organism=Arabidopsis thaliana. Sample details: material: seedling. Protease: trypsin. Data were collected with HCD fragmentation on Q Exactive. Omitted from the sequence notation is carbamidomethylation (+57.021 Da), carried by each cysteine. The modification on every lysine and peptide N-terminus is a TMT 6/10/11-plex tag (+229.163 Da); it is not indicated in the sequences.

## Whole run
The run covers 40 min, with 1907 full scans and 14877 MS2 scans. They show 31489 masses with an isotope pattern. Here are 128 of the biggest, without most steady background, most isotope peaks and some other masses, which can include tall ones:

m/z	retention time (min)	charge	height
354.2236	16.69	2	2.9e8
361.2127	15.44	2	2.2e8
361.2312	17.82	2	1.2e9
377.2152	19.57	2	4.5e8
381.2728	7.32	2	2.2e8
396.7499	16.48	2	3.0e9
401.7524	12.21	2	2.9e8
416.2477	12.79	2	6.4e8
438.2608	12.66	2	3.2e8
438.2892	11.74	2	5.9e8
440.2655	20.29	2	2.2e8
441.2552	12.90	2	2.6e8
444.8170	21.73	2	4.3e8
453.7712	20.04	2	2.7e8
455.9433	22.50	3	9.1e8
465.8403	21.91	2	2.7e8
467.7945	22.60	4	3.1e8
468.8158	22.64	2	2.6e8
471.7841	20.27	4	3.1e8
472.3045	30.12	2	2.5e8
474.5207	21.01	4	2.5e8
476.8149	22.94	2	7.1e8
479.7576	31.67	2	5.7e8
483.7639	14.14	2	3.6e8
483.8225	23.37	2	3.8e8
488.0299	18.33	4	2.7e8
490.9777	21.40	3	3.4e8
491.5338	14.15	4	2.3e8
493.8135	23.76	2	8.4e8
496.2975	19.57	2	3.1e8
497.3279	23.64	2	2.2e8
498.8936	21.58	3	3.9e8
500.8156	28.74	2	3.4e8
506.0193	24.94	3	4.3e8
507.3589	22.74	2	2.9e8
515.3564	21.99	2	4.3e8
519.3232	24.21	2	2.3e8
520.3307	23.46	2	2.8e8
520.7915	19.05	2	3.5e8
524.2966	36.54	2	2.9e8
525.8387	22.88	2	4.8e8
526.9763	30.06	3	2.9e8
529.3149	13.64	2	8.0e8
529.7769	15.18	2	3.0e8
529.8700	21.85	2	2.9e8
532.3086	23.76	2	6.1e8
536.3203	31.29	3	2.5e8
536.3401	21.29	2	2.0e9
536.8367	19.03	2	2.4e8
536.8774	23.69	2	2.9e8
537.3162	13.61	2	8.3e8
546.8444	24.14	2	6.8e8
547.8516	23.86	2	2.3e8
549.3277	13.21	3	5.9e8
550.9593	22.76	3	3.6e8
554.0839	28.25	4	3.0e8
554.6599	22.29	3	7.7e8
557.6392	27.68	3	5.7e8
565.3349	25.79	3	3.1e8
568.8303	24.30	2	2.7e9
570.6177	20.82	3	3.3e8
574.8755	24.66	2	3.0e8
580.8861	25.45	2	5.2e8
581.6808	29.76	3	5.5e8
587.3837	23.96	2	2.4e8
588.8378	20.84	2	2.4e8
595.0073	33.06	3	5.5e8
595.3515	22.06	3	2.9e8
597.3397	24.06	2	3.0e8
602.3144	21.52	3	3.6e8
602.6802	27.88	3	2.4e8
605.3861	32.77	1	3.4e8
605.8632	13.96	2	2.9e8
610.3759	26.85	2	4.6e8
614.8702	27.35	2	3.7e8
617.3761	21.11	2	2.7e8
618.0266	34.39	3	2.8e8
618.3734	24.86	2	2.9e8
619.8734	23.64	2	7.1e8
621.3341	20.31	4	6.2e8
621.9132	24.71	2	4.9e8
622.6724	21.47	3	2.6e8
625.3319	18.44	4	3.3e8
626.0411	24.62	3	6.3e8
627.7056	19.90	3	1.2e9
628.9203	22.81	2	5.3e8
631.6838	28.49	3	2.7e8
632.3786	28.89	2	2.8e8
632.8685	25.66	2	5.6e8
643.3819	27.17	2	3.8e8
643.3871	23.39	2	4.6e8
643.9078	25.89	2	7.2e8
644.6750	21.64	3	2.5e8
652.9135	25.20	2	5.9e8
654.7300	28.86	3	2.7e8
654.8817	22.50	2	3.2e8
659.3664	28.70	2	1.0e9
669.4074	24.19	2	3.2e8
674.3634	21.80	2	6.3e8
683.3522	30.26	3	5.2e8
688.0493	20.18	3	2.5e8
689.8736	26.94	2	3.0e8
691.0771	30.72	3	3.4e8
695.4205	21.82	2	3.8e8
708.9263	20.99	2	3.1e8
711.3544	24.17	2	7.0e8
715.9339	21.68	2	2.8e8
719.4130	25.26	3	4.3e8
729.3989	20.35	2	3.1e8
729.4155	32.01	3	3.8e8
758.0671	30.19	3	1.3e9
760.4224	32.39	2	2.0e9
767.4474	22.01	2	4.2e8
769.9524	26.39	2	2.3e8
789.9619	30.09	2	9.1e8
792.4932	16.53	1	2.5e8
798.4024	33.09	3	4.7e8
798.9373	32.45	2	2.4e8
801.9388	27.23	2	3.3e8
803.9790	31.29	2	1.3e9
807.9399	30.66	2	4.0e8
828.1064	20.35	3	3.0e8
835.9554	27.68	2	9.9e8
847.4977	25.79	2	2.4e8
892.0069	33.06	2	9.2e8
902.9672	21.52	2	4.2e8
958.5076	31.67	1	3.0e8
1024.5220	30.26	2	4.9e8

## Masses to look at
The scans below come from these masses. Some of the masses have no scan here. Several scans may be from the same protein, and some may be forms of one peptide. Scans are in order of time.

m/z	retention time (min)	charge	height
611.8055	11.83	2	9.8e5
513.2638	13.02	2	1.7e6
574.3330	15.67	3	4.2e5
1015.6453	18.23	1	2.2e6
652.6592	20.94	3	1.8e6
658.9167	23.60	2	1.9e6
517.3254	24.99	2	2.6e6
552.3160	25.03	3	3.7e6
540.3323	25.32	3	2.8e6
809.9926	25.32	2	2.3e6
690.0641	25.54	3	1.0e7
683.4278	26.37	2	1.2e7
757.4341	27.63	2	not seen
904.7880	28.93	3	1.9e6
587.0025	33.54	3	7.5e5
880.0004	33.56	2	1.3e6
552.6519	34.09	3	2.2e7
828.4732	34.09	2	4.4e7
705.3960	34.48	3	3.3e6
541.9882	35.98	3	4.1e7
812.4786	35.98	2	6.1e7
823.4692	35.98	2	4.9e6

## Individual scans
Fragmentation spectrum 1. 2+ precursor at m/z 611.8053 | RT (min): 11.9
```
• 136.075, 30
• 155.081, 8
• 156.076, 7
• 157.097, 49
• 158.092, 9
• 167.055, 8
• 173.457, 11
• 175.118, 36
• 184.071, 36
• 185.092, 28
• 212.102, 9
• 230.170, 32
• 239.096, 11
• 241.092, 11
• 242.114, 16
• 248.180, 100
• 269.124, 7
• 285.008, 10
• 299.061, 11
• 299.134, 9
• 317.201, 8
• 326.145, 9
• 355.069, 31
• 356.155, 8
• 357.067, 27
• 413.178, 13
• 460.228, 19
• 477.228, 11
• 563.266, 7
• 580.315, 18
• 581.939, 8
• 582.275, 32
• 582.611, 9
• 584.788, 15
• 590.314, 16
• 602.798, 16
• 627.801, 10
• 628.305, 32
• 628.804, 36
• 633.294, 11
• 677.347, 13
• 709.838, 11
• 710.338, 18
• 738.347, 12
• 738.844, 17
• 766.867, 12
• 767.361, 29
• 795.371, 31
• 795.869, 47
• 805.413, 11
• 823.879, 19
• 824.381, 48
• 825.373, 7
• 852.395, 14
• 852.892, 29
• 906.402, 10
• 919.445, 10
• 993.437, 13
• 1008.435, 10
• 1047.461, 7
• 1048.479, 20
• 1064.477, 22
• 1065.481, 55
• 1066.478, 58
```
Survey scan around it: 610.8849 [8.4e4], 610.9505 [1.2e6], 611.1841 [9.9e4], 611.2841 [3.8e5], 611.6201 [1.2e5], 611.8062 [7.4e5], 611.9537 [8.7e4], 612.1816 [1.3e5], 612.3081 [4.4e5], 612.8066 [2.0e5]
Interpretation: SCLSQGGER, 0.90
From: Pectate lyase (At3g09540, A0A654FG30)
Assignments:
```
• 136.075, 30 ?
• 155.081, 8 ?
• 156.076, 7 ?
• 157.097, 49 ?
• 158.092, 9 y1-17
• 167.055, 8 ?
• 173.457, 11 ?
• 175.118, 36 y1
• 184.071, 36 ?
• 185.092, 28 ?
• 212.102, 9 ?
• 230.170, 32 cleaved tag
• 239.096, 11 ?
• 241.092, 11 ?
• 242.114, 16 ?
• 248.180, 100 ?
• 269.124, 7 ?
• 285.008, 10 ?
• 299.061, 11 ?
• 299.134, 9 ?
• 317.201, 8 b1
• 326.145, 9 ?
• 355.069, 31 ?
• 356.155, 8 ?
• 357.067, 27 ?
• 413.178, 13 ?
• 460.228, 19 ?
• 477.228, 11 b2
• 563.266, 7 ?
• 580.315, 18 ?
• 581.939, 8 ?
• 582.275, 32 ?
• 582.611, 9 ?
• 584.788, 15 ?
• 590.314, 16 b3
• 602.798, 16 parent-18(2+)
• 627.801, 10 ?
• 628.305, 32 ?
• 628.804, 36 ?
• 633.294, 11 y6
• 677.347, 13 b4
• 709.838, 11 ?
• 710.338, 18 ?
• 738.347, 12 ?
• 738.844, 17 ?
• 766.867, 12 ?
• 767.361, 29 ?
• 795.371, 31 ?
• 795.869, 47 ?
• 805.413, 11 b5
• 823.879, 19 ?
• 824.381, 48 ?
• 825.373, 7 ?
• 852.395, 14 ?
• 852.892, 29 ?
• 906.402, 10 y8
• 919.445, 10 b7
• 993.437, 13 ?
• 1008.435, 10 ?
• 1047.461, 7 ?
• 1048.479, 20 b8
• 1064.477, 22 ?
• 1065.481, 55 ?
• 1066.478, 58 ?
```

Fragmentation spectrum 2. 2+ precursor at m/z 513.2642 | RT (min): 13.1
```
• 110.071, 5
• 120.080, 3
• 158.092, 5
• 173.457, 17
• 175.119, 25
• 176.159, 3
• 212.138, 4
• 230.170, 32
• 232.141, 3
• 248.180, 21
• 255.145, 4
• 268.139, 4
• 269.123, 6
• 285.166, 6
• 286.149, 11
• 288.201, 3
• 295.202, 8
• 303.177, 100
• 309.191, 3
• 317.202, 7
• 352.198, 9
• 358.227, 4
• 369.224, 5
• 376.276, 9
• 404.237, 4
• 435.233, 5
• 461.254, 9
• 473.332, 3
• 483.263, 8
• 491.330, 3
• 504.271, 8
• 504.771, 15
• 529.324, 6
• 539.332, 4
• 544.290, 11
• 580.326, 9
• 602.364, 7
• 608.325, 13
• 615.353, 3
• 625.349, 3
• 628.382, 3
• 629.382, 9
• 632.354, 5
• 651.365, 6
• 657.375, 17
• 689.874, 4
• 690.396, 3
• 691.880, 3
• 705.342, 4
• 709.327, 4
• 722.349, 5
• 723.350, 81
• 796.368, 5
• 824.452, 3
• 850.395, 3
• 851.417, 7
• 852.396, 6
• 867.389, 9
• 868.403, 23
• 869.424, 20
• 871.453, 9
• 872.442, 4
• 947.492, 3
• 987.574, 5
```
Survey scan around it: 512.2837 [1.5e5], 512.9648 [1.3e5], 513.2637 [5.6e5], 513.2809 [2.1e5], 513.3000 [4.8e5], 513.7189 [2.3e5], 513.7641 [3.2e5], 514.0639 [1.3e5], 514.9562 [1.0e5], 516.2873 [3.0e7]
Interpretation: SSGFDQR, 0.98
From: ATP:AMP phosphotransferase (AT9943_LOCUS22941, A0A7G2FIH1)
Assignments:
```
• 110.071, 5 ?
• 120.080, 3 imm. F
• 158.092, 5 y1-17
• 173.457, 17 ?
• 175.119, 25 y1
• 176.159, 3 ?
• 212.138, 4 ?
• 230.170, 32 cleaved tag
• 232.141, 3 ?
• 248.180, 21 ?
• 255.145, 4 ?
• 268.139, 4 ?
• 269.123, 6 ?
• 285.166, 6 y2-18
• 286.149, 11 y2-17
• 288.201, 3 ?
• 295.202, 8 ?
• 303.177, 100 y2
• 309.191, 3 ?
• 317.202, 7 b1
• 352.198, 9 ?
• 358.227, 4 ?
• 369.224, 5 ?
• 376.276, 9 ?
• 404.237, 4 b2
• 435.233, 5 ?
• 461.254, 9 b3
• 473.332, 3 ?
• 483.263, 8 ?
• 491.330, 3 ?
• 504.271, 8 ?
• 504.771, 15 ?
• 529.324, 6 ?
• 539.332, 4 ?
• 544.290, 11 ?
• 580.326, 9 a4
• 602.364, 7 ?
• 608.325, 13 b4
• 615.353, 3 ?
• 625.349, 3 ?
• 628.382, 3 ?
• 629.382, 9 ?
• 632.354, 5 ?
• 651.365, 6 ?
• 657.375, 17 ?
• 689.874, 4 ?
• 690.396, 3 ?
• 691.880, 3 ?
• 705.342, 4 b5-18
• 709.327, 4 y6
• 722.349, 5 ?
• 723.350, 81 b5
• 796.368, 5 ?
• 824.452, 3 ?
• 850.395, 3 ?
• 851.417, 7 b6
• 852.396, 6 ?
• 867.389, 9 ?
• 868.403, 23 ?
• 869.424, 20 ?
• 871.453, 9 ?
• 872.442, 4 ?
• 947.492, 3 ?
• 987.574, 5 ?
```

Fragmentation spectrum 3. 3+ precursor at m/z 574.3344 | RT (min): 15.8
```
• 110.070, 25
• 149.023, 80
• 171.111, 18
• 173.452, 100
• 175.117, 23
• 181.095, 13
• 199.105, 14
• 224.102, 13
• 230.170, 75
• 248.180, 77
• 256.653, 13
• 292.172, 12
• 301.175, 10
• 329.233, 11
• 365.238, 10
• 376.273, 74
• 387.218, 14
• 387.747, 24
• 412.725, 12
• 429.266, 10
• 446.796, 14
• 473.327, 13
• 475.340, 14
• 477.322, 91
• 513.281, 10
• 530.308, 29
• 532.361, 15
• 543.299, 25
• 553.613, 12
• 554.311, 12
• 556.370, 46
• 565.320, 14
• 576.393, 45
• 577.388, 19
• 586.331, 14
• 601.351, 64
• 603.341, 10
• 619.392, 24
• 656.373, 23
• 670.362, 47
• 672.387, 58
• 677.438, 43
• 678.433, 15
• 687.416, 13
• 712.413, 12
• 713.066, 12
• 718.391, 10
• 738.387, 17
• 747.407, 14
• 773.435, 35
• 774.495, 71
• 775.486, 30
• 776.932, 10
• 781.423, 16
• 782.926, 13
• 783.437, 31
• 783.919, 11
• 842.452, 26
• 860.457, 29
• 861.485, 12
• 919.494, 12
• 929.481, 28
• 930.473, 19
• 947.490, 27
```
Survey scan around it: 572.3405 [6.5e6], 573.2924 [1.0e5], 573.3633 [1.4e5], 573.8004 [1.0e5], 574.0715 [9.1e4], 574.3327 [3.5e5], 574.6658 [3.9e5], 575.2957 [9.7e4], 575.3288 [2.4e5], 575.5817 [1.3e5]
Interpretation: AQTAATSSPTVTK, 0.99
From: Protochlorophyllide reductase B, chloroplastic (PORB, P21218)
Assignments:
```
• 110.070, 25 ?
• 149.023, 80 ?
• 171.111, 18 ?
• 173.452, 100 ?
• 175.117, 23 ?
• 181.095, 13 ?
• 199.105, 14 ?
• 224.102, 13 ?
• 230.170, 75 cleaved tag
• 248.180, 77 ?
• 256.653, 13 ?
• 292.172, 12 ?
• 301.175, 10 ?
• 329.233, 11 ?
• 365.238, 10 ?
• 376.273, 74 y1
• 387.218, 14 ?
• 387.747, 24 y5(2+)
• 412.725, 12 ?
• 429.266, 10 b2
• 446.796, 14 ?
• 473.327, 13 ?
• 475.340, 14 ?
• 477.322, 91 y2
• 513.281, 10 b3-17
• 530.308, 29 b3
• 532.361, 15 ?
• 543.299, 25 ?
• 553.613, 12 ?
• 554.311, 12 ?
• 556.370, 46 ?
• 565.320, 14 ?
• 576.393, 45 y3
• 577.388, 19 ?
• 586.331, 14 ?
• 601.351, 64 b4
• 603.341, 10 ?
• 619.392, 24 ?
• 656.373, 23 ?
• 670.362, 47 ?
• 672.387, 58 b5
• 677.438, 43 y4
• 678.433, 15 ?
• 687.416, 13 ?
• 712.413, 12 ?
• 713.066, 12 ?
• 718.391, 10 ?
• 738.387, 17 ?
• 747.407, 14 ?
• 773.435, 35 b6
• 774.495, 71 y5
• 775.486, 30 ?
• 776.932, 10 ?
• 781.423, 16 ?
• 782.926, 13 ?
• 783.437, 31 ?
• 783.919, 11 ?
• 842.452, 26 b7-18
• 860.457, 29 b7
• 861.485, 12 ?
• 919.494, 12 ?
• 929.481, 28 b8-18
• 930.473, 19 b8-17
• 947.490, 27 b8
```

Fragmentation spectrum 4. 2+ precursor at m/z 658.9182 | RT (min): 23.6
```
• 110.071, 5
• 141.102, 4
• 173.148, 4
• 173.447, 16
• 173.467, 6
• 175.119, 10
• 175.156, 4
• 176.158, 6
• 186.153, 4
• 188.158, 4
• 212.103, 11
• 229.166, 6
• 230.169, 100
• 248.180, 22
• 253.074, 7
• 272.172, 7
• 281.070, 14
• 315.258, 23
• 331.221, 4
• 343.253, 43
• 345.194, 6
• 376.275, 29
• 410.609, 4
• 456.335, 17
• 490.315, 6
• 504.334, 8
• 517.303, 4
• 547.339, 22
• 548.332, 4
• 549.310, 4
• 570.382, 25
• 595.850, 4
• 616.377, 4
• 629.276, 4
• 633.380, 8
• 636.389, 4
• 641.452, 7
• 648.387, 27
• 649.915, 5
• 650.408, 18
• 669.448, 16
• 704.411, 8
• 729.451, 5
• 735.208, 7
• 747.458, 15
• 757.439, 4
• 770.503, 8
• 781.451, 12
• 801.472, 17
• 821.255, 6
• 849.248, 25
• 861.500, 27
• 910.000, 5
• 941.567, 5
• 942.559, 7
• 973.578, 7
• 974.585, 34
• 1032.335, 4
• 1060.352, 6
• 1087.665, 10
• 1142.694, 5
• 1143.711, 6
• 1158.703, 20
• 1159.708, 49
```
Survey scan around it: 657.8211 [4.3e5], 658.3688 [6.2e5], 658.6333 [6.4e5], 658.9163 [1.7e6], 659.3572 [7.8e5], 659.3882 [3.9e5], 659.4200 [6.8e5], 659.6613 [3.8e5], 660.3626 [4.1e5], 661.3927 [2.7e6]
Interpretation: ILNVTGNK, 0.99
From: Plant intracellular Ras-group-related LRR protein 3 (PIRL3, Q8W4Q3)
Assignments:
```
• 110.071, 5 ?
• 141.102, 4 ?
• 173.148, 4 ?
• 173.447, 16 ?
• 173.467, 6 ?
• 175.119, 10 ?
• 175.156, 4 ?
• 176.158, 6 ?
• 186.153, 4 ?
• 188.158, 4 ?
• 212.103, 11 ?
• 229.166, 6 ?
• 230.169, 100 cleaved tag
• 248.180, 22 ?
• 253.074, 7 ?
• 272.172, 7 ?
• 281.070, 14 ?
• 315.258, 23 a1
• 331.221, 4 ?
• 343.253, 43 b1
• 345.194, 6 ?
• 376.275, 29 y1
• 410.609, 4 ?
• 456.335, 17 b2
• 490.315, 6 y2
• 504.334, 8 ?
• 517.303, 4 ?
• 547.339, 22 y3
• 548.332, 4 ?
• 549.310, 4 ?
• 570.382, 25 b3
• 595.850, 4 ?
• 616.377, 4 ?
• 629.276, 4 ?
• 633.380, 8 ?
• 636.389, 4 ?
• 641.452, 7 a4
• 648.387, 27 y4
• 649.915, 5 parent-18(2+)
• 650.408, 18 parent-17(2+)
• 669.448, 16 b4
• 704.411, 8 ?
• 729.451, 5 y5-18
• 735.208, 7 ?
• 747.458, 15 y5
• 757.439, 4 ?
• 770.503, 8 b5
• 781.451, 12 ?
• 801.472, 17 ?
• 821.255, 6 ?
• 849.248, 25 ?
• 861.500, 27 y6
• 910.000, 5 ?
• 941.567, 5 b7
• 942.559, 7 ?
• 973.578, 7 ?
• 974.585, 34 y7
• 1032.335, 4 ?
• 1060.352, 6 ?
• 1087.665, 10 ?
• 1142.694, 5 ?
• 1143.711, 6 ?
• 1158.703, 20 ?
• 1159.708, 49 ?
```

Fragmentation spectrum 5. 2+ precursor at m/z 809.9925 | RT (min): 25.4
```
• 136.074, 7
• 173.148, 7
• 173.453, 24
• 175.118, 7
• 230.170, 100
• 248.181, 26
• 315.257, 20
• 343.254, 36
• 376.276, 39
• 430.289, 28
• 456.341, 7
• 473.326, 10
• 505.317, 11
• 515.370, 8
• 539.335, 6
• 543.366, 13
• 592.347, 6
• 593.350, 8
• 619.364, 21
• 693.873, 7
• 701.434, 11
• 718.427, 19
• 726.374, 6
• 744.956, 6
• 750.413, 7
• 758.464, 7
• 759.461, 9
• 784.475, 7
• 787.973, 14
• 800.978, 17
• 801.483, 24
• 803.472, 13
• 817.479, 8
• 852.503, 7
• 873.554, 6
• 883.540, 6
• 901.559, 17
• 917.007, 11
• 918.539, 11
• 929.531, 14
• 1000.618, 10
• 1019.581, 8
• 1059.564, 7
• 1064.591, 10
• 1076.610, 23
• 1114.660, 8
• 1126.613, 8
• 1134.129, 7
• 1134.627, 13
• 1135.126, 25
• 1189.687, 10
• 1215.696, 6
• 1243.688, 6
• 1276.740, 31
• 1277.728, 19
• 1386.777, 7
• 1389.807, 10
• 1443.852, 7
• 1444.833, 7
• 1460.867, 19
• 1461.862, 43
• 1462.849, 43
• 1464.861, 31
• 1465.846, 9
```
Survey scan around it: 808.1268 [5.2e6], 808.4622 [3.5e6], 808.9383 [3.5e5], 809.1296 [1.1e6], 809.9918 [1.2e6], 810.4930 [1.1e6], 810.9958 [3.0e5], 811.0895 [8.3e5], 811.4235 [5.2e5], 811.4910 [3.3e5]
Interpretation: LSIGTTVVNEK, 0.99
From: RRM domain-containing protein (AXX17_At1g61970, A0A178WJ97)
Assignments:
```
• 136.074, 7 ?
• 173.148, 7 ?
• 173.453, 24 ?
• 175.118, 7 ?
• 230.170, 100 cleaved tag
• 248.181, 26 ?
• 315.257, 20 a1
• 343.254, 36 b1
• 376.276, 39 y1
• 430.289, 28 b2
• 456.341, 7 ?
• 473.326, 10 ?
• 505.317, 11 y2
• 515.370, 8 a3
• 539.335, 6 ?
• 543.366, 13 b3
• 592.347, 6 ?
• 593.350, 8 ?
• 619.364, 21 y3
• 693.873, 7 ?
• 701.434, 11 b5
• 718.427, 19 y4
• 726.374, 6 ?
• 744.956, 6 ?
• 750.413, 7 ?
• 758.464, 7 ?
• 759.461, 9 ?
• 784.475, 7 b6-18
• 787.973, 14 ?
• 800.978, 17 parent-18(2+)
• 801.483, 24 parent-17(2+)
• 803.472, 13 ?
• 817.479, 8 ?
• 852.503, 7 ?
• 873.554, 6 a7
• 883.540, 6 b7-18
• 901.559, 17 b7
• 917.007, 11 ?
• 918.539, 11 y6
• 929.531, 14 ?
• 1000.618, 10 b8
• 1019.581, 8 y7
• 1059.564, 7 ?
• 1064.591, 10 ?
• 1076.610, 23 y8
• 1114.660, 8 b9
• 1126.613, 8 ?
• 1134.129, 7 ?
• 1134.627, 13 ?
• 1135.126, 25 ?
• 1189.687, 10 y9
• 1215.696, 6 ?
• 1243.688, 6 b10
• 1276.740, 31 y10
• 1277.728, 19 ?
• 1386.777, 7 ?
• 1389.807, 10 ?
• 1443.852, 7 ?
• 1444.833, 7 ?
• 1460.867, 19 ?
• 1461.862, 43 ?
• 1462.849, 43 ?
• 1464.861, 31 ?
• 1465.846, 9 ?
```

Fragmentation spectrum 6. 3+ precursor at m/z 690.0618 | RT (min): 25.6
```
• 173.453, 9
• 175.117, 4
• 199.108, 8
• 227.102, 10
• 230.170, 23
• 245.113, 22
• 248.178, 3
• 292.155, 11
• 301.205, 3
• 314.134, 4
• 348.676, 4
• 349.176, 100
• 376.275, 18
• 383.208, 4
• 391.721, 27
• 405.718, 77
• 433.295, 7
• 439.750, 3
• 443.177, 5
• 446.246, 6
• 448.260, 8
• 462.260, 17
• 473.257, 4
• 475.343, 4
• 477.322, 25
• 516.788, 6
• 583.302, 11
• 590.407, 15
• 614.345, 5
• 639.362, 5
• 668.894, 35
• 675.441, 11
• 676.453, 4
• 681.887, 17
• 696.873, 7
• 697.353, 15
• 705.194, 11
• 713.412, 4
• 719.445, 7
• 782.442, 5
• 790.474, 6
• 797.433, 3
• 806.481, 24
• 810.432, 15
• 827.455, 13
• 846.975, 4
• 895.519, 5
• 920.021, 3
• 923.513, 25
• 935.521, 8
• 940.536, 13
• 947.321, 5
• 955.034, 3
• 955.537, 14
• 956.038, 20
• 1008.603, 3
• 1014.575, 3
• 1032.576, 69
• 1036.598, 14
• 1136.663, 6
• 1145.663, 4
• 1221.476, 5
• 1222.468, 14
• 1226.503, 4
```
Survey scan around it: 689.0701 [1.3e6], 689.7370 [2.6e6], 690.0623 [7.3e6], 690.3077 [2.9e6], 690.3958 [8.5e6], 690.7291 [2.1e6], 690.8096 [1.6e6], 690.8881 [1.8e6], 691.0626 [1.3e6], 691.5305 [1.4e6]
Interpretation: TDHNLLIPESELTK, 0.99
From: Octanoyltransferase LIP2, mitochondrial (LIP2, Q9SXP7)
Assignments:
```
• 173.453, 9 ?
• 175.117, 4 ?
• 199.108, 8 internal PE-28
• 227.102, 10 internal PE
• 230.170, 23 cleaved tag
• 245.113, 22 ?
• 248.178, 3 ?
• 292.155, 11 b3(2+)
• 301.205, 3 ?
• 314.134, 4 internal PES
• 348.676, 4 ?
• 349.176, 100 b4(2+)
• 376.275, 18 y1
• 383.208, 4 ?
• 391.721, 27 ?
• 405.718, 77 b5(2+)
• 433.295, 7 ?
• 439.750, 3 ?
• 443.177, 5 internal PESE
• 446.246, 6 b2
• 448.260, 8 ?
• 462.260, 17 b6(2+)
• 473.257, 4 ?
• 475.343, 4 ?
• 477.322, 25 y2
• 516.788, 6 y7(2+)
• 583.302, 11 b3
• 590.407, 15 y3
• 614.345, 5 ?
• 639.362, 5 ?
• 668.894, 35 ?
• 675.441, 11 ?
• 676.453, 4 ?
• 681.887, 17 ?
• 696.873, 7 ?
• 697.353, 15 ?
• 705.194, 11 ?
• 713.412, 4 ?
• 719.445, 7 y4
• 782.442, 5 ?
• 790.474, 6 ?
• 797.433, 3 ?
• 806.481, 24 y5
• 810.432, 15 b5
• 827.455, 13 ?
• 846.975, 4 ?
• 895.519, 5 a6
• 920.021, 3 ?
• 923.513, 25 b6
• 935.521, 8 y6
• 940.536, 13 ?
• 947.321, 5 ?
• 955.034, 3 ?
• 955.537, 14 ?
• 956.038, 20 ?
• 1008.603, 3 a7
• 1014.575, 3 y7-18
• 1032.576, 69 y7
• 1036.598, 14 b7
• 1136.663, 6 ?
• 1145.663, 4 y8
• 1221.476, 5 ?
• 1222.468, 14 ?
• 1226.503, 4 ?
```

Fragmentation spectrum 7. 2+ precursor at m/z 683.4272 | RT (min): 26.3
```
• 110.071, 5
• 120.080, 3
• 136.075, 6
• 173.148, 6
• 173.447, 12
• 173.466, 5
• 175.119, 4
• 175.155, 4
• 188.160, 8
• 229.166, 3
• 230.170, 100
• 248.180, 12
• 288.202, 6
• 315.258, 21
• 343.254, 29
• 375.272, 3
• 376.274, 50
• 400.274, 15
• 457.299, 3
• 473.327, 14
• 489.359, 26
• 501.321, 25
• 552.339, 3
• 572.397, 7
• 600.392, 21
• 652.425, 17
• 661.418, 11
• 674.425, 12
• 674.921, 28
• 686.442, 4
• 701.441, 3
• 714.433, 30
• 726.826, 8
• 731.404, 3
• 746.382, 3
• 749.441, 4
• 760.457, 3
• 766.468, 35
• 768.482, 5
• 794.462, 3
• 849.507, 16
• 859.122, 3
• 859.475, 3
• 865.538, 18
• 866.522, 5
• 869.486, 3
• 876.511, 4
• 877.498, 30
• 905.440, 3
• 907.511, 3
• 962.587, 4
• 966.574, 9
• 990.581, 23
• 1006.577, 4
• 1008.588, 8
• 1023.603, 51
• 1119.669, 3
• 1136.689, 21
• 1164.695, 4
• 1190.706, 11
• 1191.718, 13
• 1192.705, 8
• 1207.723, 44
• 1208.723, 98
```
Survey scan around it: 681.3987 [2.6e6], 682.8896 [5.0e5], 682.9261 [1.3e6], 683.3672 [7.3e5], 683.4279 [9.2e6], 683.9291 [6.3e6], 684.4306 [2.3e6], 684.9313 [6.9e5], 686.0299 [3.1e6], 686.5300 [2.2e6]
Interpretation: LGTVNYLK, 0.99
From: Octanoyltransferase LIP2, mitochondrial (LIP2, Q9SXP7)
Assignments:
```
• 110.071, 5 ?
• 120.080, 3 ?
• 136.075, 6 imm. Y
• 173.148, 6 ?
• 173.447, 12 ?
• 173.466, 5 ?
• 175.119, 4 ?
• 175.155, 4 ?
• 188.160, 8 ?
• 229.166, 3 ?
• 230.170, 100 cleaved tag
• 248.180, 12 ?
• 288.202, 6 ?
• 315.258, 21 a1
• 343.254, 29 b1
• 375.272, 3 ?
• 376.274, 50 y1
• 400.274, 15 b2
• 457.299, 3 ?
• 473.327, 14 a3
• 489.359, 26 y2
• 501.321, 25 b3
• 552.339, 3 ?
• 572.397, 7 a4
• 600.392, 21 b4
• 652.425, 17 y3
• 661.418, 11 ?
• 674.425, 12 parent-18(2+)
• 674.921, 28 parent-17(2+)
• 686.442, 4 a5
• 701.441, 3 ?
• 714.433, 30 b5
• 726.826, 8 ?
• 731.404, 3 ?
• 746.382, 3 ?
• 749.441, 4 y4-17
• 760.457, 3 ?
• 766.468, 35 y4
• 768.482, 5 ?
• 794.462, 3 ?
• 849.507, 16 a6
• 859.122, 3 ?
• 859.475, 3 b6-18
• 865.538, 18 y5
• 866.522, 5 ?
• 869.486, 3 ?
• 876.511, 4 ?
• 877.498, 30 b6
• 905.440, 3 ?
• 907.511, 3 ?
• 962.587, 4 a7
• 966.574, 9 y6
• 990.581, 23 b7
• 1006.577, 4 y7-17
• 1008.588, 8 ?
• 1023.603, 51 y7
• 1119.669, 3 ?
• 1136.689, 21 ?
• 1164.695, 4 ?
• 1190.706, 11 ?
• 1191.718, 13 ?
• 1192.705, 8 ?
• 1207.723, 44 ?
• 1208.723, 98 ?
```

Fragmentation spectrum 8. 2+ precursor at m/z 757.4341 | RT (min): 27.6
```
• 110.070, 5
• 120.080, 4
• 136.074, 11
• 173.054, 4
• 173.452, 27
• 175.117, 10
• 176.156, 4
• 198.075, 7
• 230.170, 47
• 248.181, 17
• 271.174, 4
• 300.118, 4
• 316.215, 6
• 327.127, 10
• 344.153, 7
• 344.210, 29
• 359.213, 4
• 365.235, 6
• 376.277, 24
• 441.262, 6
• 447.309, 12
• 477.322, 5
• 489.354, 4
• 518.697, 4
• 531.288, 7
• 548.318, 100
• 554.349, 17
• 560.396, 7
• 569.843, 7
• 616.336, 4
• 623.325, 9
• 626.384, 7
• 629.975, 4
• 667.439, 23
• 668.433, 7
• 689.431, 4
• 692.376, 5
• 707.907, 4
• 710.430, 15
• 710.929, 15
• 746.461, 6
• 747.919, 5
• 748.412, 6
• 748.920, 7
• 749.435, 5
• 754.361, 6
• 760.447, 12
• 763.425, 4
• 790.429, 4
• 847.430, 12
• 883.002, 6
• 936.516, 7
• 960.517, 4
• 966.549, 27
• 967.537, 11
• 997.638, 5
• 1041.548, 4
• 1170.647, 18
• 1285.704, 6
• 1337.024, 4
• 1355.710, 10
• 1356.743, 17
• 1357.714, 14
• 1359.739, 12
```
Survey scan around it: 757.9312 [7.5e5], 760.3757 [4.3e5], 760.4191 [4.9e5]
Interpretation: NPILPSDPYLR, 0.95
From: Glutathione S-transferase U19 (GSTU19, Q9ZRW8)
Assignments:
```
• 110.070, 5 ?
• 120.080, 4 ?
• 136.074, 11 imm. Y
• 173.054, 4 ?
• 173.452, 27 ?
• 175.117, 10 y1
• 176.156, 4 ?
• 198.075, 7 ?
• 230.170, 47 cleaved tag
• 248.181, 17 ?
• 271.174, 4 y2-17
• 300.118, 4 internal PSD
• 316.215, 6 a1
• 327.127, 10 ?
• 344.153, 7 ?
• 344.210, 29 b1
• 359.213, 4 ?
• 365.235, 6 ?
• 376.277, 24 ?
• 441.262, 6 b2
• 447.309, 12 ?
• 477.322, 5 ?
• 489.354, 4 ?
• 518.697, 4 ?
• 531.288, 7 y4-17
• 548.318, 100 y4
• 554.349, 17 b3
• 560.396, 7 ?
• 569.843, 7 ?
• 616.336, 4 ?
• 623.325, 9 ?
• 626.384, 7 ?
• 629.975, 4 ?
• 667.439, 23 b4
• 668.433, 7 ?
• 689.431, 4 ?
• 692.376, 5 ?
• 707.907, 4 ?
• 710.430, 15 ?
• 710.929, 15 ?
• 746.461, 6 b5-18
• 747.919, 5 ?
• 748.412, 6 ?
• 748.920, 7 parent-17(2+)
• 749.435, 5 ?
• 754.361, 6 ?
• 760.447, 12 ?
• 763.425, 4 ?
• 790.429, 4 ?
• 847.430, 12 y7
• 883.002, 6 ?
• 936.516, 7 ?
• 960.517, 4 y8
• 966.549, 27 b7
• 967.537, 11 ?
• 997.638, 5 ?
• 1041.548, 4 ?
• 1170.647, 18 y10
• 1285.704, 6 ?
• 1337.024, 4 ?
• 1355.710, 10 ?
• 1356.743, 17 ?
• 1357.714, 14 ?
• 1359.739, 12 ?
```

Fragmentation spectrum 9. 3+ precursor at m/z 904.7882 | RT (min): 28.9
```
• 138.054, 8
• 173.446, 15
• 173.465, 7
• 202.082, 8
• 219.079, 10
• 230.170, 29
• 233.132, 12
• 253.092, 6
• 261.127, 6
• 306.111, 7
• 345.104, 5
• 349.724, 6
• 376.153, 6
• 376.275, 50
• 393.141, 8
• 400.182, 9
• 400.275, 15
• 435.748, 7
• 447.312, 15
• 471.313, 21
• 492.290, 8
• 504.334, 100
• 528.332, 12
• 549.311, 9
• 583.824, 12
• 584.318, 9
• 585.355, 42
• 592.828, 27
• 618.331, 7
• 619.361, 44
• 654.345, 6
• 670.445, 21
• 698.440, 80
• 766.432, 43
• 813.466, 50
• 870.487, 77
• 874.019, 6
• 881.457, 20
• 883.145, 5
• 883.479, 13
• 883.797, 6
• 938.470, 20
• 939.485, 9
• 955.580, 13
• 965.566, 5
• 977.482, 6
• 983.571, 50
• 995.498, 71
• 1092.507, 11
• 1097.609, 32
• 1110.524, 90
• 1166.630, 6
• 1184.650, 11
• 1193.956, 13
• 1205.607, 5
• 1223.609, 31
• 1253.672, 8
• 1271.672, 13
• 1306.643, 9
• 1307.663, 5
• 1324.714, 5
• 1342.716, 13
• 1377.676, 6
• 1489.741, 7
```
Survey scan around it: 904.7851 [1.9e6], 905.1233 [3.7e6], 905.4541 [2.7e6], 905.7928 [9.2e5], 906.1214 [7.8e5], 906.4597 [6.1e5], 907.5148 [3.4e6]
Interpretation: GLAGGLN(+0.98)GLNSSAM(+15.99)IDGGDFDGAK, 0.99
From: Protochlorophyllide reductase B, chloroplastic (PORB, P21218)
Assignments:
```
• 138.054, 8 ?
• 173.446, 15 ?
• 173.465, 7 ?
• 202.082, 8 internal NS
• 219.079, 10 internal AM(+15.99)
• 230.170, 29 cleaved tag
• 233.132, 12 internal M(+15.99)I-28
• 253.092, 6 ?
• 261.127, 6 internal M(+15.99)I
• 306.111, 7 internal SAM(+15.99)
• 345.104, 5 internal DGGD
• 349.724, 6 ?
• 376.153, 6 internal M(+15.99)ID
• 376.275, 50 y1
• 393.141, 8 internal SSAM(+15.99)
• 400.182, 9 internal N(+0.98)GLN
• 400.275, 15 b2
• 435.748, 7 ?
• 447.312, 15 y2
• 471.313, 21 b3
• 492.290, 8 ?
• 504.334, 100 y3
• 528.332, 12 b4
• 549.311, 9 ?
• 583.824, 12 ?
• 584.318, 9 ?
• 585.355, 42 b5
• 592.828, 27 ?
• 618.331, 7 ?
• 619.361, 44 y4
• 654.345, 6 ?
• 670.445, 21 a6
• 698.440, 80 b6
• 766.432, 43 y5
• 813.466, 50 b7
• 870.487, 77 b8
• 874.019, 6 ?
• 881.457, 20 y6
• 883.145, 5 ?
• 883.479, 13 ?
• 883.797, 6 ?
• 938.470, 20 y7
• 939.485, 9 ?
• 955.580, 13 a9
• 965.566, 5 b9-18
• 977.482, 6 y8-18
• 983.571, 50 b9
• 995.498, 71 y8
• 1092.507, 11 y9-18
• 1097.609, 32 b10
• 1110.524, 90 y9
• 1166.630, 6 b11-18
• 1184.650, 11 b11
• 1193.956, 13 ?
• 1205.607, 5 y10-18
• 1223.609, 31 y10
• 1253.672, 8 b12-18
• 1271.672, 13 b12
• 1306.643, 9 y11-64
• 1307.663, 5 ?
• 1324.714, 5 b13-18
• 1342.716, 13 b13
• 1377.676, 6 y12-64
• 1489.741, 7 b14
```

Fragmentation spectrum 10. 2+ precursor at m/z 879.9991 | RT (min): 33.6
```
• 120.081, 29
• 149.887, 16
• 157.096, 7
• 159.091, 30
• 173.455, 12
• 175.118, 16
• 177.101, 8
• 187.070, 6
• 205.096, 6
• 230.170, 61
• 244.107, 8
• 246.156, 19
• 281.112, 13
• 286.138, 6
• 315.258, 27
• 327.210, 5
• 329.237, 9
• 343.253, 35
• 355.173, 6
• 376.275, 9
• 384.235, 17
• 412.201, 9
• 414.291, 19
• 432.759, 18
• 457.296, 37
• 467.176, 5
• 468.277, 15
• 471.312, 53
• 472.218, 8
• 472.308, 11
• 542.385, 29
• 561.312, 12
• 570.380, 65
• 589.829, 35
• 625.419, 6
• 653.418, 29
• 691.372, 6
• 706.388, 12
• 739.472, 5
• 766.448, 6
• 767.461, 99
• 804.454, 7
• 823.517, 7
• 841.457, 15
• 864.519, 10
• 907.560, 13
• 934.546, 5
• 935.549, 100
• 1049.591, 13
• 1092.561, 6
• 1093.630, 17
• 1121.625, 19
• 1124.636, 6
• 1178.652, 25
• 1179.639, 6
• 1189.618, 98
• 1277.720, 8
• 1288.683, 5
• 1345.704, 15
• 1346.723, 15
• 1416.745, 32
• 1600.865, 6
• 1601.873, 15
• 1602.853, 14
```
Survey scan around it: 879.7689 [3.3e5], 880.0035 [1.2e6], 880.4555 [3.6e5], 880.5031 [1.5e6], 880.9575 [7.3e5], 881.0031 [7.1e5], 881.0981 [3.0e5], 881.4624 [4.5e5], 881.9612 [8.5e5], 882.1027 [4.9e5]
Interpretation: IAGVPGVTEALFEAR, 0.99
From: Cytoplasmic 60S subunit biogenesis factor REI1 homolog 2 (REIL2, Q9ZQ18)
Assignments:
```
• 120.081, 29 imm. F
• 149.887, 16 ?
• 157.096, 7 ?
• 159.091, 30 ?
• 173.455, 12 ?
• 175.118, 16 y1
• 177.101, 8 ?
• 187.070, 6 ?
• 205.096, 6 ?
• 230.170, 61 cleaved tag
• 244.107, 8 ?
• 246.156, 19 y2
• 281.112, 13 ?
• 286.138, 6 ?
• 315.258, 27 a1
• 327.210, 5 ?
• 329.237, 9 ?
• 343.253, 35 b1
• 355.173, 6 ?
• 376.275, 9 ?
• 384.235, 17 ?
• 412.201, 9 ?
• 414.291, 19 b2
• 432.759, 18 ?
• 457.296, 37 ?
• 467.176, 5 ?
• 468.277, 15 ?
• 471.312, 53 b3
• 472.218, 8 ?
• 472.308, 11 ?
• 542.385, 29 a4
• 561.312, 12 ?
• 570.380, 65 b4
• 589.829, 35 ?
• 625.419, 6 ?
• 653.418, 29 ?
• 691.372, 6 ?
• 706.388, 12 y6
• 739.472, 5 ?
• 766.448, 6 ?
• 767.461, 99 ?
• 804.454, 7 ?
• 823.517, 7 b7
• 841.457, 15 ?
• 864.519, 10 ?
• 907.560, 13 ?
• 934.546, 5 ?
• 935.549, 100 ?
• 1049.591, 13 ?
• 1092.561, 6 y10
• 1093.630, 17 ?
• 1121.625, 19 ?
• 1124.636, 6 ?
• 1178.652, 25 ?
• 1179.639, 6 ?
• 1189.618, 98 y11
• 1277.720, 8 ?
• 1288.683, 5 y12
• 1345.704, 15 y13
• 1346.723, 15 ?
• 1416.745, 32 y14
• 1600.865, 6 ?
• 1601.873, 15 ?
• 1602.853, 14 ?
```

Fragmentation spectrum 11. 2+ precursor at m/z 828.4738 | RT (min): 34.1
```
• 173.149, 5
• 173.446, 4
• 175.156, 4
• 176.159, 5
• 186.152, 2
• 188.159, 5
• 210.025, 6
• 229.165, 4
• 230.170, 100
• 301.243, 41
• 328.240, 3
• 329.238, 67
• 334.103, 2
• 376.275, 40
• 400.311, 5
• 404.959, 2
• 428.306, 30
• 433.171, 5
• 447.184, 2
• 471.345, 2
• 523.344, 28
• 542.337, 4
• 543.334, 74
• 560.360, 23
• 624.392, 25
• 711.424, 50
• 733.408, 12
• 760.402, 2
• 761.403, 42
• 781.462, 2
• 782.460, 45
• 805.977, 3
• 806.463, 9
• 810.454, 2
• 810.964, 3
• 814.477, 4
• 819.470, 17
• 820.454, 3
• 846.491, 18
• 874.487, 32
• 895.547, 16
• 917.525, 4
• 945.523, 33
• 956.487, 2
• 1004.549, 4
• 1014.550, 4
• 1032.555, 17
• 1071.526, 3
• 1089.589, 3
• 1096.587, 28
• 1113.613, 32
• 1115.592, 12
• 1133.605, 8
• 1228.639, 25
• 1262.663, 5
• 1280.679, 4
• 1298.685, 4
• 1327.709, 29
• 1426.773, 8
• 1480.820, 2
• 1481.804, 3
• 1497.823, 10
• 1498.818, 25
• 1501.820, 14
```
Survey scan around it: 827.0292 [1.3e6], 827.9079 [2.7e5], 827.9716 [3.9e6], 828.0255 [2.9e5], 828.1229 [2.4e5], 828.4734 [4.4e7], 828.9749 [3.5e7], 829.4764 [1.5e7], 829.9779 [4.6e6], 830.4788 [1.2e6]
Interpretation: VVDW(+31.99)LASTFK, 0.90
From: Heat shock 70 kDa protein 7, chloroplastic (HSP70-7, Q9LTX9)
Assignments:
```
• 173.149, 5 ?
• 173.446, 4 ?
• 175.156, 4 ?
• 176.159, 5 ?
• 186.152, 2 ?
• 188.159, 5 ?
• 210.025, 6 ?
• 229.165, 4 ?
• 230.170, 100 cleaved tag
• 301.243, 41 a1
• 328.240, 3 ?
• 329.238, 67 b1
• 334.103, 2 internal DW(+31.99)
• 376.275, 40 y1
• 400.311, 5 a2
• 404.959, 2 ?
• 428.306, 30 b2
• 433.171, 5 internal VDW(+31.99)
• 447.184, 2 ?
• 471.345, 2 ?
• 523.344, 28 y2
• 542.337, 4 ?
• 543.334, 74 b3
• 560.360, 23 ?
• 624.392, 25 y3
• 711.424, 50 y4
• 733.408, 12 a4
• 760.402, 2 ?
• 761.403, 42 b4
• 781.462, 2 ?
• 782.460, 45 y5
• 805.977, 3 ?
• 806.463, 9 ?
• 810.454, 2 ?
• 810.964, 3 ?
• 814.477, 4 ?
• 819.470, 17 parent-18(2+)
• 820.454, 3 ?
• 846.491, 18 a5
• 874.487, 32 b5
• 895.547, 16 y6
• 917.525, 4 a6
• 945.523, 33 b6
• 956.487, 2 ?
• 1004.549, 4 ?
• 1014.550, 4 b7-18
• 1032.555, 17 b7
• 1071.526, 3 ?
• 1089.589, 3 ?
• 1096.587, 28 y7-17
• 1113.613, 32 y7
• 1115.592, 12 b8-18
• 1133.605, 8 b8
• 1228.639, 25 y8
• 1262.663, 5 b9-18
• 1280.679, 4 b9
• 1298.685, 4 ?
• 1327.709, 29 y9
• 1426.773, 8 ?
• 1480.820, 2 ?
• 1481.804, 3 ?
• 1497.823, 10 ?
• 1498.818, 25 ?
• 1501.820, 14 ?
```

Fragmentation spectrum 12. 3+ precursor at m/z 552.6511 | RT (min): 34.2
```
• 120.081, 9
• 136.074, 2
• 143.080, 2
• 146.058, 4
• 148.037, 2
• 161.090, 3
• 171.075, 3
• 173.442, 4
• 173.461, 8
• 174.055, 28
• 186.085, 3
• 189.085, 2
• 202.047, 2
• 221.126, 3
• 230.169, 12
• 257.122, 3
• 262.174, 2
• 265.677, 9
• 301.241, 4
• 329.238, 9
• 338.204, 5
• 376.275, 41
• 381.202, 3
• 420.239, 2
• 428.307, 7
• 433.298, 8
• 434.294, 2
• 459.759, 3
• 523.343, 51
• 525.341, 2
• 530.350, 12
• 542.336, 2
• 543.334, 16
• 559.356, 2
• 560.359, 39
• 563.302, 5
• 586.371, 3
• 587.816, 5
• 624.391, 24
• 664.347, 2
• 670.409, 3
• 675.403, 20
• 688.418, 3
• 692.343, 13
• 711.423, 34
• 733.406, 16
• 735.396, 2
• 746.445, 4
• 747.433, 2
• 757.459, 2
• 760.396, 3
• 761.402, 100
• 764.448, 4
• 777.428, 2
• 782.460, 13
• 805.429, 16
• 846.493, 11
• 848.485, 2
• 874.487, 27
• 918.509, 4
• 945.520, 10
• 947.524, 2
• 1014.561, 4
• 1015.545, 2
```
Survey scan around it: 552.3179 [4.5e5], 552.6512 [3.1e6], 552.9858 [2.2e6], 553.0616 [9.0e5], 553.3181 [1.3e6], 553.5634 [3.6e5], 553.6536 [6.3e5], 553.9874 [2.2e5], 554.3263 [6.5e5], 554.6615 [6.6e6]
Same neutral mass as scan 11, in a different charge state and at about the same time. Shared peaks include that scan's b4, b5, b6, y1, y2, y3, y4 and y5.
Interpretation: VVDW(+31.99)LASTFK, 0.90
From: Heat shock 70 kDa protein 7, chloroplastic (HSP70-7, Q9LTX9)
Assignments:
```
• 120.081, 9 imm. F
• 136.074, 2 ?
• 143.080, 2 ?
• 146.058, 4 ?
• 148.037, 2 ?
• 161.090, 3 ?
• 171.075, 3 internal ST-18
• 173.442, 4 ?
• 173.461, 8 ?
• 174.055, 28 ?
• 186.085, 3 ?
• 189.085, 2 internal ST
• 202.047, 2 ?
• 221.126, 3 ?
• 230.169, 12 cleaved tag
• 257.122, 3 ?
• 262.174, 2 y2(2+)
• 265.677, 9 ?
• 301.241, 4 a1
• 329.238, 9 b1
• 338.204, 5 ?
• 376.275, 41 y1
• 381.202, 3 ?
• 420.239, 2 ?
• 428.307, 7 b2
• 433.298, 8 ?
• 434.294, 2 ?
• 459.759, 3 ?
• 523.343, 51 y2
• 525.341, 2 ?
• 530.350, 12 ?
• 542.336, 2 ?
• 543.334, 16 b3
• 559.356, 2 ?
• 560.359, 39 ?
• 563.302, 5 ?
• 586.371, 3 ?
• 587.816, 5 ?
• 624.391, 24 y3
• 664.347, 2 ?
• 670.409, 3 ?
• 675.403, 20 ?
• 688.418, 3 ?
• 692.343, 13 ?
• 711.423, 34 y4
• 733.406, 16 a4
• 735.396, 2 ?
• 746.445, 4 ?
• 747.433, 2 ?
• 757.459, 2 ?
• 760.396, 3 ?
• 761.402, 100 b4
• 764.448, 4 y5-18
• 777.428, 2 ?
• 782.460, 13 y5
• 805.429, 16 ?
• 846.493, 11 a5
• 848.485, 2 ?
• 874.487, 27 b5
• 918.509, 4 ?
• 945.520, 10 b6
• 947.524, 2 ?
• 1014.561, 4 ?
• 1015.545, 2 ?
```

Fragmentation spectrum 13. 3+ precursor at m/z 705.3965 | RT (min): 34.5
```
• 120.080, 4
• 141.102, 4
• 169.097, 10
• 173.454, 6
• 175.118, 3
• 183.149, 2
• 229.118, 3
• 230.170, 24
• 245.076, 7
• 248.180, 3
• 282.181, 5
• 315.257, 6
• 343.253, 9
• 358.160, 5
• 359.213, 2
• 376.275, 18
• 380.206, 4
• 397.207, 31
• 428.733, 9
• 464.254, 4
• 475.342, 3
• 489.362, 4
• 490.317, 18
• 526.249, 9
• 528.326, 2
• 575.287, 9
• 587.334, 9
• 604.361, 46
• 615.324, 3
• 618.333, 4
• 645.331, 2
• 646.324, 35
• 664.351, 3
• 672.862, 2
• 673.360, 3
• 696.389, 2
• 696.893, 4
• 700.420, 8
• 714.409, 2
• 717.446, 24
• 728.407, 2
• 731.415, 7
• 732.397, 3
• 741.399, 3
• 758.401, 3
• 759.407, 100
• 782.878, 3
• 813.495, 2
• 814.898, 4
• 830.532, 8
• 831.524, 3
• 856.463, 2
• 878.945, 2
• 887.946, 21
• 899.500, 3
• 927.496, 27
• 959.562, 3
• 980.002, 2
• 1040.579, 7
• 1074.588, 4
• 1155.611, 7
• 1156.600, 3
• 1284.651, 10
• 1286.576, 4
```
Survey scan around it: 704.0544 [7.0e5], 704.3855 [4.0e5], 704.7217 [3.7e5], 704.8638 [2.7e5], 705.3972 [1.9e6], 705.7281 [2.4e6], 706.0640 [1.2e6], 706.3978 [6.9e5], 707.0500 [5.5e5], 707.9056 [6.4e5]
Interpretation: ESEALPALDELLNNK, 0.99
From: Probable caffeoyl-CoA O-methyltransferase At4g26220 (At4g26220, Q9C5D7)
Assignments:
```
• 120.080, 4 ?
• 141.102, 4 internal PA-28
• 169.097, 10 internal PA
• 173.454, 6 ?
• 175.118, 3 ?
• 183.149, 2 ?
• 229.118, 3 internal LD
• 230.170, 24 cleaved tag
• 245.076, 7 internal DE
• 248.180, 3 ?
• 282.181, 5 internal ALP
• 315.257, 6 ?
• 343.253, 9 ?
• 358.160, 5 internal LDE
• 359.213, 2 b1
• 376.275, 18 y1
• 380.206, 4 ?
• 397.207, 31 internal PALD
• 428.733, 9 ?
• 464.254, 4 ?
• 475.342, 3 ?
• 489.362, 4 ?
• 490.317, 18 y2
• 526.249, 9 internal PALDE
• 528.326, 2 ?
• 575.287, 9 b3
• 587.334, 9 y3-17
• 604.361, 46 y3
• 615.324, 3 ?
• 618.333, 4 a4
• 645.331, 2 ?
• 646.324, 35 b4
• 664.351, 3 ?
• 672.862, 2 ?
• 673.360, 3 ?
• 696.389, 2 ?
• 696.893, 4 ?
• 700.420, 8 y4-17
• 714.409, 2 ?
• 717.446, 24 y4
• 728.407, 2 ?
• 731.415, 7 a5
• 732.397, 3 ?
• 741.399, 3 b5-18
• 758.401, 3 ?
• 759.407, 100 b5
• 782.878, 3 ?
• 813.495, 2 y5-17
• 814.898, 4 ?
• 830.532, 8 y5
• 831.524, 3 ?
• 856.463, 2 b6
• 878.945, 2 ?
• 887.946, 21 ?
• 899.500, 3 a7
• 927.496, 27 b7
• 959.562, 3 y6
• 980.002, 2 ?
• 1040.579, 7 b8
• 1074.588, 4 y7
• 1155.611, 7 b9
• 1156.600, 3 ?
• 1284.651, 10 b10
• 1286.576, 4 ?
```

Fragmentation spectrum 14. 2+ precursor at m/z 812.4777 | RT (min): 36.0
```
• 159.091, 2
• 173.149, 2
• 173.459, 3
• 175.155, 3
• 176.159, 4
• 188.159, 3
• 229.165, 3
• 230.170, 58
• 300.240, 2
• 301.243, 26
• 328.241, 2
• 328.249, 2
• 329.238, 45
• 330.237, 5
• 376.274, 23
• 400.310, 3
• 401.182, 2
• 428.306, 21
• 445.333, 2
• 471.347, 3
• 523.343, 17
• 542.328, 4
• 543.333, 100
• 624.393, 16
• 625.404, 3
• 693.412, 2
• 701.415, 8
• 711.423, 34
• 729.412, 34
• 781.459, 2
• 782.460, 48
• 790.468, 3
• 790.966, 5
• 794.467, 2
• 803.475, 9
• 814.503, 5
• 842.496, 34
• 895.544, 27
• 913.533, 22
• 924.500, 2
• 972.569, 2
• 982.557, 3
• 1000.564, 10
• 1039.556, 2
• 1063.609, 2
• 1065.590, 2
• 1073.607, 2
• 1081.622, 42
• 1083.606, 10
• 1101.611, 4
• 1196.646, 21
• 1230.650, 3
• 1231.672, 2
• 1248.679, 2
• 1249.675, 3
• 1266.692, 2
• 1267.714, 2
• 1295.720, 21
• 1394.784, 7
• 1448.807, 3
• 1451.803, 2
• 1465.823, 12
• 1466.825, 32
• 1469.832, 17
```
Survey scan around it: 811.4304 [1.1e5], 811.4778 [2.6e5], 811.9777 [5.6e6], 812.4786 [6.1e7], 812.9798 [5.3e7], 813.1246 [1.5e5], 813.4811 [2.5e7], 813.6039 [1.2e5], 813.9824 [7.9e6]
Relative to scan 12, the neutral mass is about 31.99 Da lighter. The peaks in common include that scan's b1, b2, b3, y1, y2, y3, y4 and y5. Moved by the same mass: that scan's b4 to 729.412, b5 to 842.496, b6 to 913.533.
Interpretation: VVDWLASTFK, 0.99
From: Heat shock 70 kDa protein 7, chloroplastic (HSP70-7, Q9LTX9)
Assignments:
```
• 159.091, 2 imm. W
• 173.149, 2 ?
• 173.459, 3 ?
• 175.155, 3 ?
• 176.159, 4 ?
• 188.159, 3 ?
• 229.165, 3 ?
• 230.170, 58 cleaved tag
• 300.240, 2 ?
• 301.243, 26 a1
• 328.241, 2 ?
• 328.249, 2 ?
• 329.238, 45 b1
• 330.237, 5 ?
• 376.274, 23 y1
• 400.310, 3 a2
• 401.182, 2 internal VDW
• 428.306, 21 b2
• 445.333, 2 ?
• 471.347, 3 ?
• 523.343, 17 y2
• 542.328, 4 ?
• 543.333, 100 b3
• 624.393, 16 y3
• 625.404, 3 ?
• 693.412, 2 y4-18
• 701.415, 8 a4
• 711.423, 34 y4
• 729.412, 34 b4
• 781.459, 2 ?
• 782.460, 48 y5
• 790.468, 3 ?
• 790.966, 5 ?
• 794.467, 2 ?
• 803.475, 9 parent-18(2+)
• 814.503, 5 a5
• 842.496, 34 b5
• 895.544, 27 y6
• 913.533, 22 b6
• 924.500, 2 ?
• 972.569, 2 a7
• 982.557, 3 b7-18
• 1000.564, 10 b7
• 1039.556, 2 ?
• 1063.609, 2 y7-18
• 1065.590, 2 ?
• 1073.607, 2 ?
• 1081.622, 42 y7
• 1083.606, 10 b8-18
• 1101.611, 4 b8
• 1196.646, 21 y8
• 1230.650, 3 ?
• 1231.672, 2 ?
• 1248.679, 2 b9
• 1249.675, 3 b9 13C
• 1266.692, 2 ?
• 1267.714, 2 ?
• 1295.720, 21 y9
• 1394.784, 7 ?
• 1448.807, 3 ?
• 1451.803, 2 ?
• 1465.823, 12 ?
• 1466.825, 32 ?
• 1469.832, 17 ?
```

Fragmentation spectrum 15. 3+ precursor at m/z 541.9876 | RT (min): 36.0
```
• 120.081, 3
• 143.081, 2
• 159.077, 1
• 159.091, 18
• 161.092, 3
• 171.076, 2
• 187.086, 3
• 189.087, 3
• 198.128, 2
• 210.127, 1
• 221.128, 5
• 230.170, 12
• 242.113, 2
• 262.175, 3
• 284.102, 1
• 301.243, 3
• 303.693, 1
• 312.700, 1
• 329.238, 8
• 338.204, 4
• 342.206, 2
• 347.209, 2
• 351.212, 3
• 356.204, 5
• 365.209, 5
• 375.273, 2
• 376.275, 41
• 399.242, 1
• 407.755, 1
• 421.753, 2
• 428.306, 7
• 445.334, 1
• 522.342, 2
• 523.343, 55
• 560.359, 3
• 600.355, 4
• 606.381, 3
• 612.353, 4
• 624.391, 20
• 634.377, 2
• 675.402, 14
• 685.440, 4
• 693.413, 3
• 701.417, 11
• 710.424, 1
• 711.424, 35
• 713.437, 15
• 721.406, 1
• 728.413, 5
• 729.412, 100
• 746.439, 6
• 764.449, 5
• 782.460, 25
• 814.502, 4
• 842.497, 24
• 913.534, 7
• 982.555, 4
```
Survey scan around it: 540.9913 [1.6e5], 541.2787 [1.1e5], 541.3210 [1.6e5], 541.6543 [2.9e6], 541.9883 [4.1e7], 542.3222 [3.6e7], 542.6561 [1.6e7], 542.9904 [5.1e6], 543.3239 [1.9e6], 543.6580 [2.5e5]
The same neutral mass as scan 14, at another charge and at about the same time. Shared peaks include scan 14's b4, b5, b6, y1, y2, y3, y4 and y5.
Interpretation: VVDWLASTFK, 0.99
From: Heat shock 70 kDa protein 7, chloroplastic (HSP70-7, Q9LTX9)
Assignments:
```
• 120.081, 3 imm. F
• 143.081, 2 ?
• 159.077, 1 internal AS
• 159.091, 18 imm. W
• 161.092, 3 internal ST-28
• 171.076, 2 internal ST-18
• 187.086, 3 ?
• 189.087, 3 internal ST
• 198.128, 2 ?
• 210.127, 1 ?
• 221.128, 5 ?
• 230.170, 12 cleaved tag
• 242.113, 2 ?
• 262.175, 3 y2(2+)
• 284.102, 1 ?
• 301.243, 3 a1
• 303.693, 1 y3-18(2+)
• 312.700, 1 y3(2+)
• 329.238, 8 b1
• 338.204, 4 ?
• 342.206, 2 ?
• 347.209, 2 y4-18(2+)
• 351.212, 3 ?
• 356.204, 5 ?
• 365.209, 5 ?
• 375.273, 2 ?
• 376.275, 41 y1
• 399.242, 1 ?
• 407.755, 1 ?
• 421.753, 2 ?
• 428.306, 7 b2
• 445.334, 1 ?
• 522.342, 2 ?
• 523.343, 55 y2
• 560.359, 3 ?
• 600.355, 4 ?
• 606.381, 3 y3-18
• 612.353, 4 ?
• 624.391, 20 y3
• 634.377, 2 ?
• 675.402, 14 ?
• 685.440, 4 ?
• 693.413, 3 y4-18
• 701.417, 11 a4
• 710.424, 1 ?
• 711.424, 35 y4
• 713.437, 15 ?
• 721.406, 1 ?
• 728.413, 5 ?
• 729.412, 100 b4
• 746.439, 6 ?
• 764.449, 5 y5-18
• 782.460, 25 y5
• 814.502, 4 a5
• 842.497, 24 b5
• 913.534, 7 b6
• 982.555, 4 b7-18
```

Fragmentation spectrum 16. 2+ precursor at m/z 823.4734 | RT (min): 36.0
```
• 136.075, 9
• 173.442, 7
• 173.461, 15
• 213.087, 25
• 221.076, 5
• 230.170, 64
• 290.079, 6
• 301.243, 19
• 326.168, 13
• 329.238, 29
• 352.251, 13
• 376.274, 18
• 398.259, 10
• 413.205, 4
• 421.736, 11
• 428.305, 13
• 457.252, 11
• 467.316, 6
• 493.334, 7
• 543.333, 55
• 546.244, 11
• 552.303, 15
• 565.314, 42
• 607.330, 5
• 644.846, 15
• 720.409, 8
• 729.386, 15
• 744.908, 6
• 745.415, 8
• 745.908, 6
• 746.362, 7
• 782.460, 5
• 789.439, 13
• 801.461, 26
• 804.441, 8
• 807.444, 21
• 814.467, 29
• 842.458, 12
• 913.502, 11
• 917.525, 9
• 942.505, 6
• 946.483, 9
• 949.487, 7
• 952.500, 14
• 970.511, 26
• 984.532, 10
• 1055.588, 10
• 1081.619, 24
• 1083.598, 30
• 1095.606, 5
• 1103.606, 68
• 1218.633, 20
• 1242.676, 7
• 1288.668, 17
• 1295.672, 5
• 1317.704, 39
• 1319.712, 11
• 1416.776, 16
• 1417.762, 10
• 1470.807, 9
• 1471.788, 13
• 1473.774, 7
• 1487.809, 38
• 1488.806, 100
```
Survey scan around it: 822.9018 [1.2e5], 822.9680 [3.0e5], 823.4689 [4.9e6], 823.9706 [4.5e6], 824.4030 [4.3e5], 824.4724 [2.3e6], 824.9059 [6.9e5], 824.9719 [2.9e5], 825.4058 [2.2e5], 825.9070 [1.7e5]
Interpretation: no reliable match

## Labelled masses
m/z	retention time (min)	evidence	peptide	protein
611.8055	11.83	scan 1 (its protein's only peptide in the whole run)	SCLSQGGER	Pectate lyase (A0A654FG30) (rests on one peptide)
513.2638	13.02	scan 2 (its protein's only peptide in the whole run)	SSGFDQR	ATP:AMP phosphotransferase (A0A7G2FIH1) (rests on one peptide)
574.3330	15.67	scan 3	AQTAATSSPTVTK	PORB
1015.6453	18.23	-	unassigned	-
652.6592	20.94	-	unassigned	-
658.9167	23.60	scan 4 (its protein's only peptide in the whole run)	ILNVTGNK	PIRL3 (rests on one peptide)
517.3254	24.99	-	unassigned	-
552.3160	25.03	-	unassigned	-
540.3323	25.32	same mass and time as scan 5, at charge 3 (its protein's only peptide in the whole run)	LSIGTTVVNEK	RRM domain-containing protein (A0A178WJ97) (rests on one peptide)
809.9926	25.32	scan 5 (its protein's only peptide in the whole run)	LSIGTTVVNEK	RRM domain-containing protein (A0A178WJ97) (rests on one peptide)
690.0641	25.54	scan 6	TDHNLLIPESELTK	LIP2
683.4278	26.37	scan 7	LGTVNYLK	LIP2
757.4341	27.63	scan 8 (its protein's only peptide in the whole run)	NPILPSDPYLR	GSTU19 (rests on one peptide)
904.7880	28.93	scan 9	GLAGGLN(+0.98)GLNSSAM(+15.99)IDGGDFDGAK	PORB
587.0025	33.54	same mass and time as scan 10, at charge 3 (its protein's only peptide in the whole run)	IAGVPGVTEALFEAR	REIL2 (rests on one peptide)
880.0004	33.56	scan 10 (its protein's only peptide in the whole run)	IAGVPGVTEALFEAR	REIL2 (rests on one peptide)
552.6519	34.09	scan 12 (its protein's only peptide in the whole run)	VVDW(+31.99)LASTFK	HSP70-7 (rests on one peptide)
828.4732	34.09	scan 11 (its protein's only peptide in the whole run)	VVDW(+31.99)LASTFK	HSP70-7 (rests on one peptide)
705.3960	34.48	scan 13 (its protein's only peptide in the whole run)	ESEALPALDELLNNK	At4g26220 (rests on one peptide)
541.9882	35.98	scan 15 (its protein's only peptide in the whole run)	VVDWLASTFK	HSP70-7 (rests on one peptide)
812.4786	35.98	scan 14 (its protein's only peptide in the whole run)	VVDWLASTFK	HSP70-7 (rests on one peptide)
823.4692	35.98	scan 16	unassigned	-

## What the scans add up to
- Scans 3 and 9: 2 peptides of Protochlorophyllide reductase B, chloroplastic (PORB, P21218). These scans cover residues 66-78 and 251-274 of its 401 residues.
- Scans 6 and 7: 2 peptides of Octanoyltransferase LIP2, mitochondrial (LIP2, Q9SXP7). These scans cover residues 12-19 and 56-69 of its 235 residues.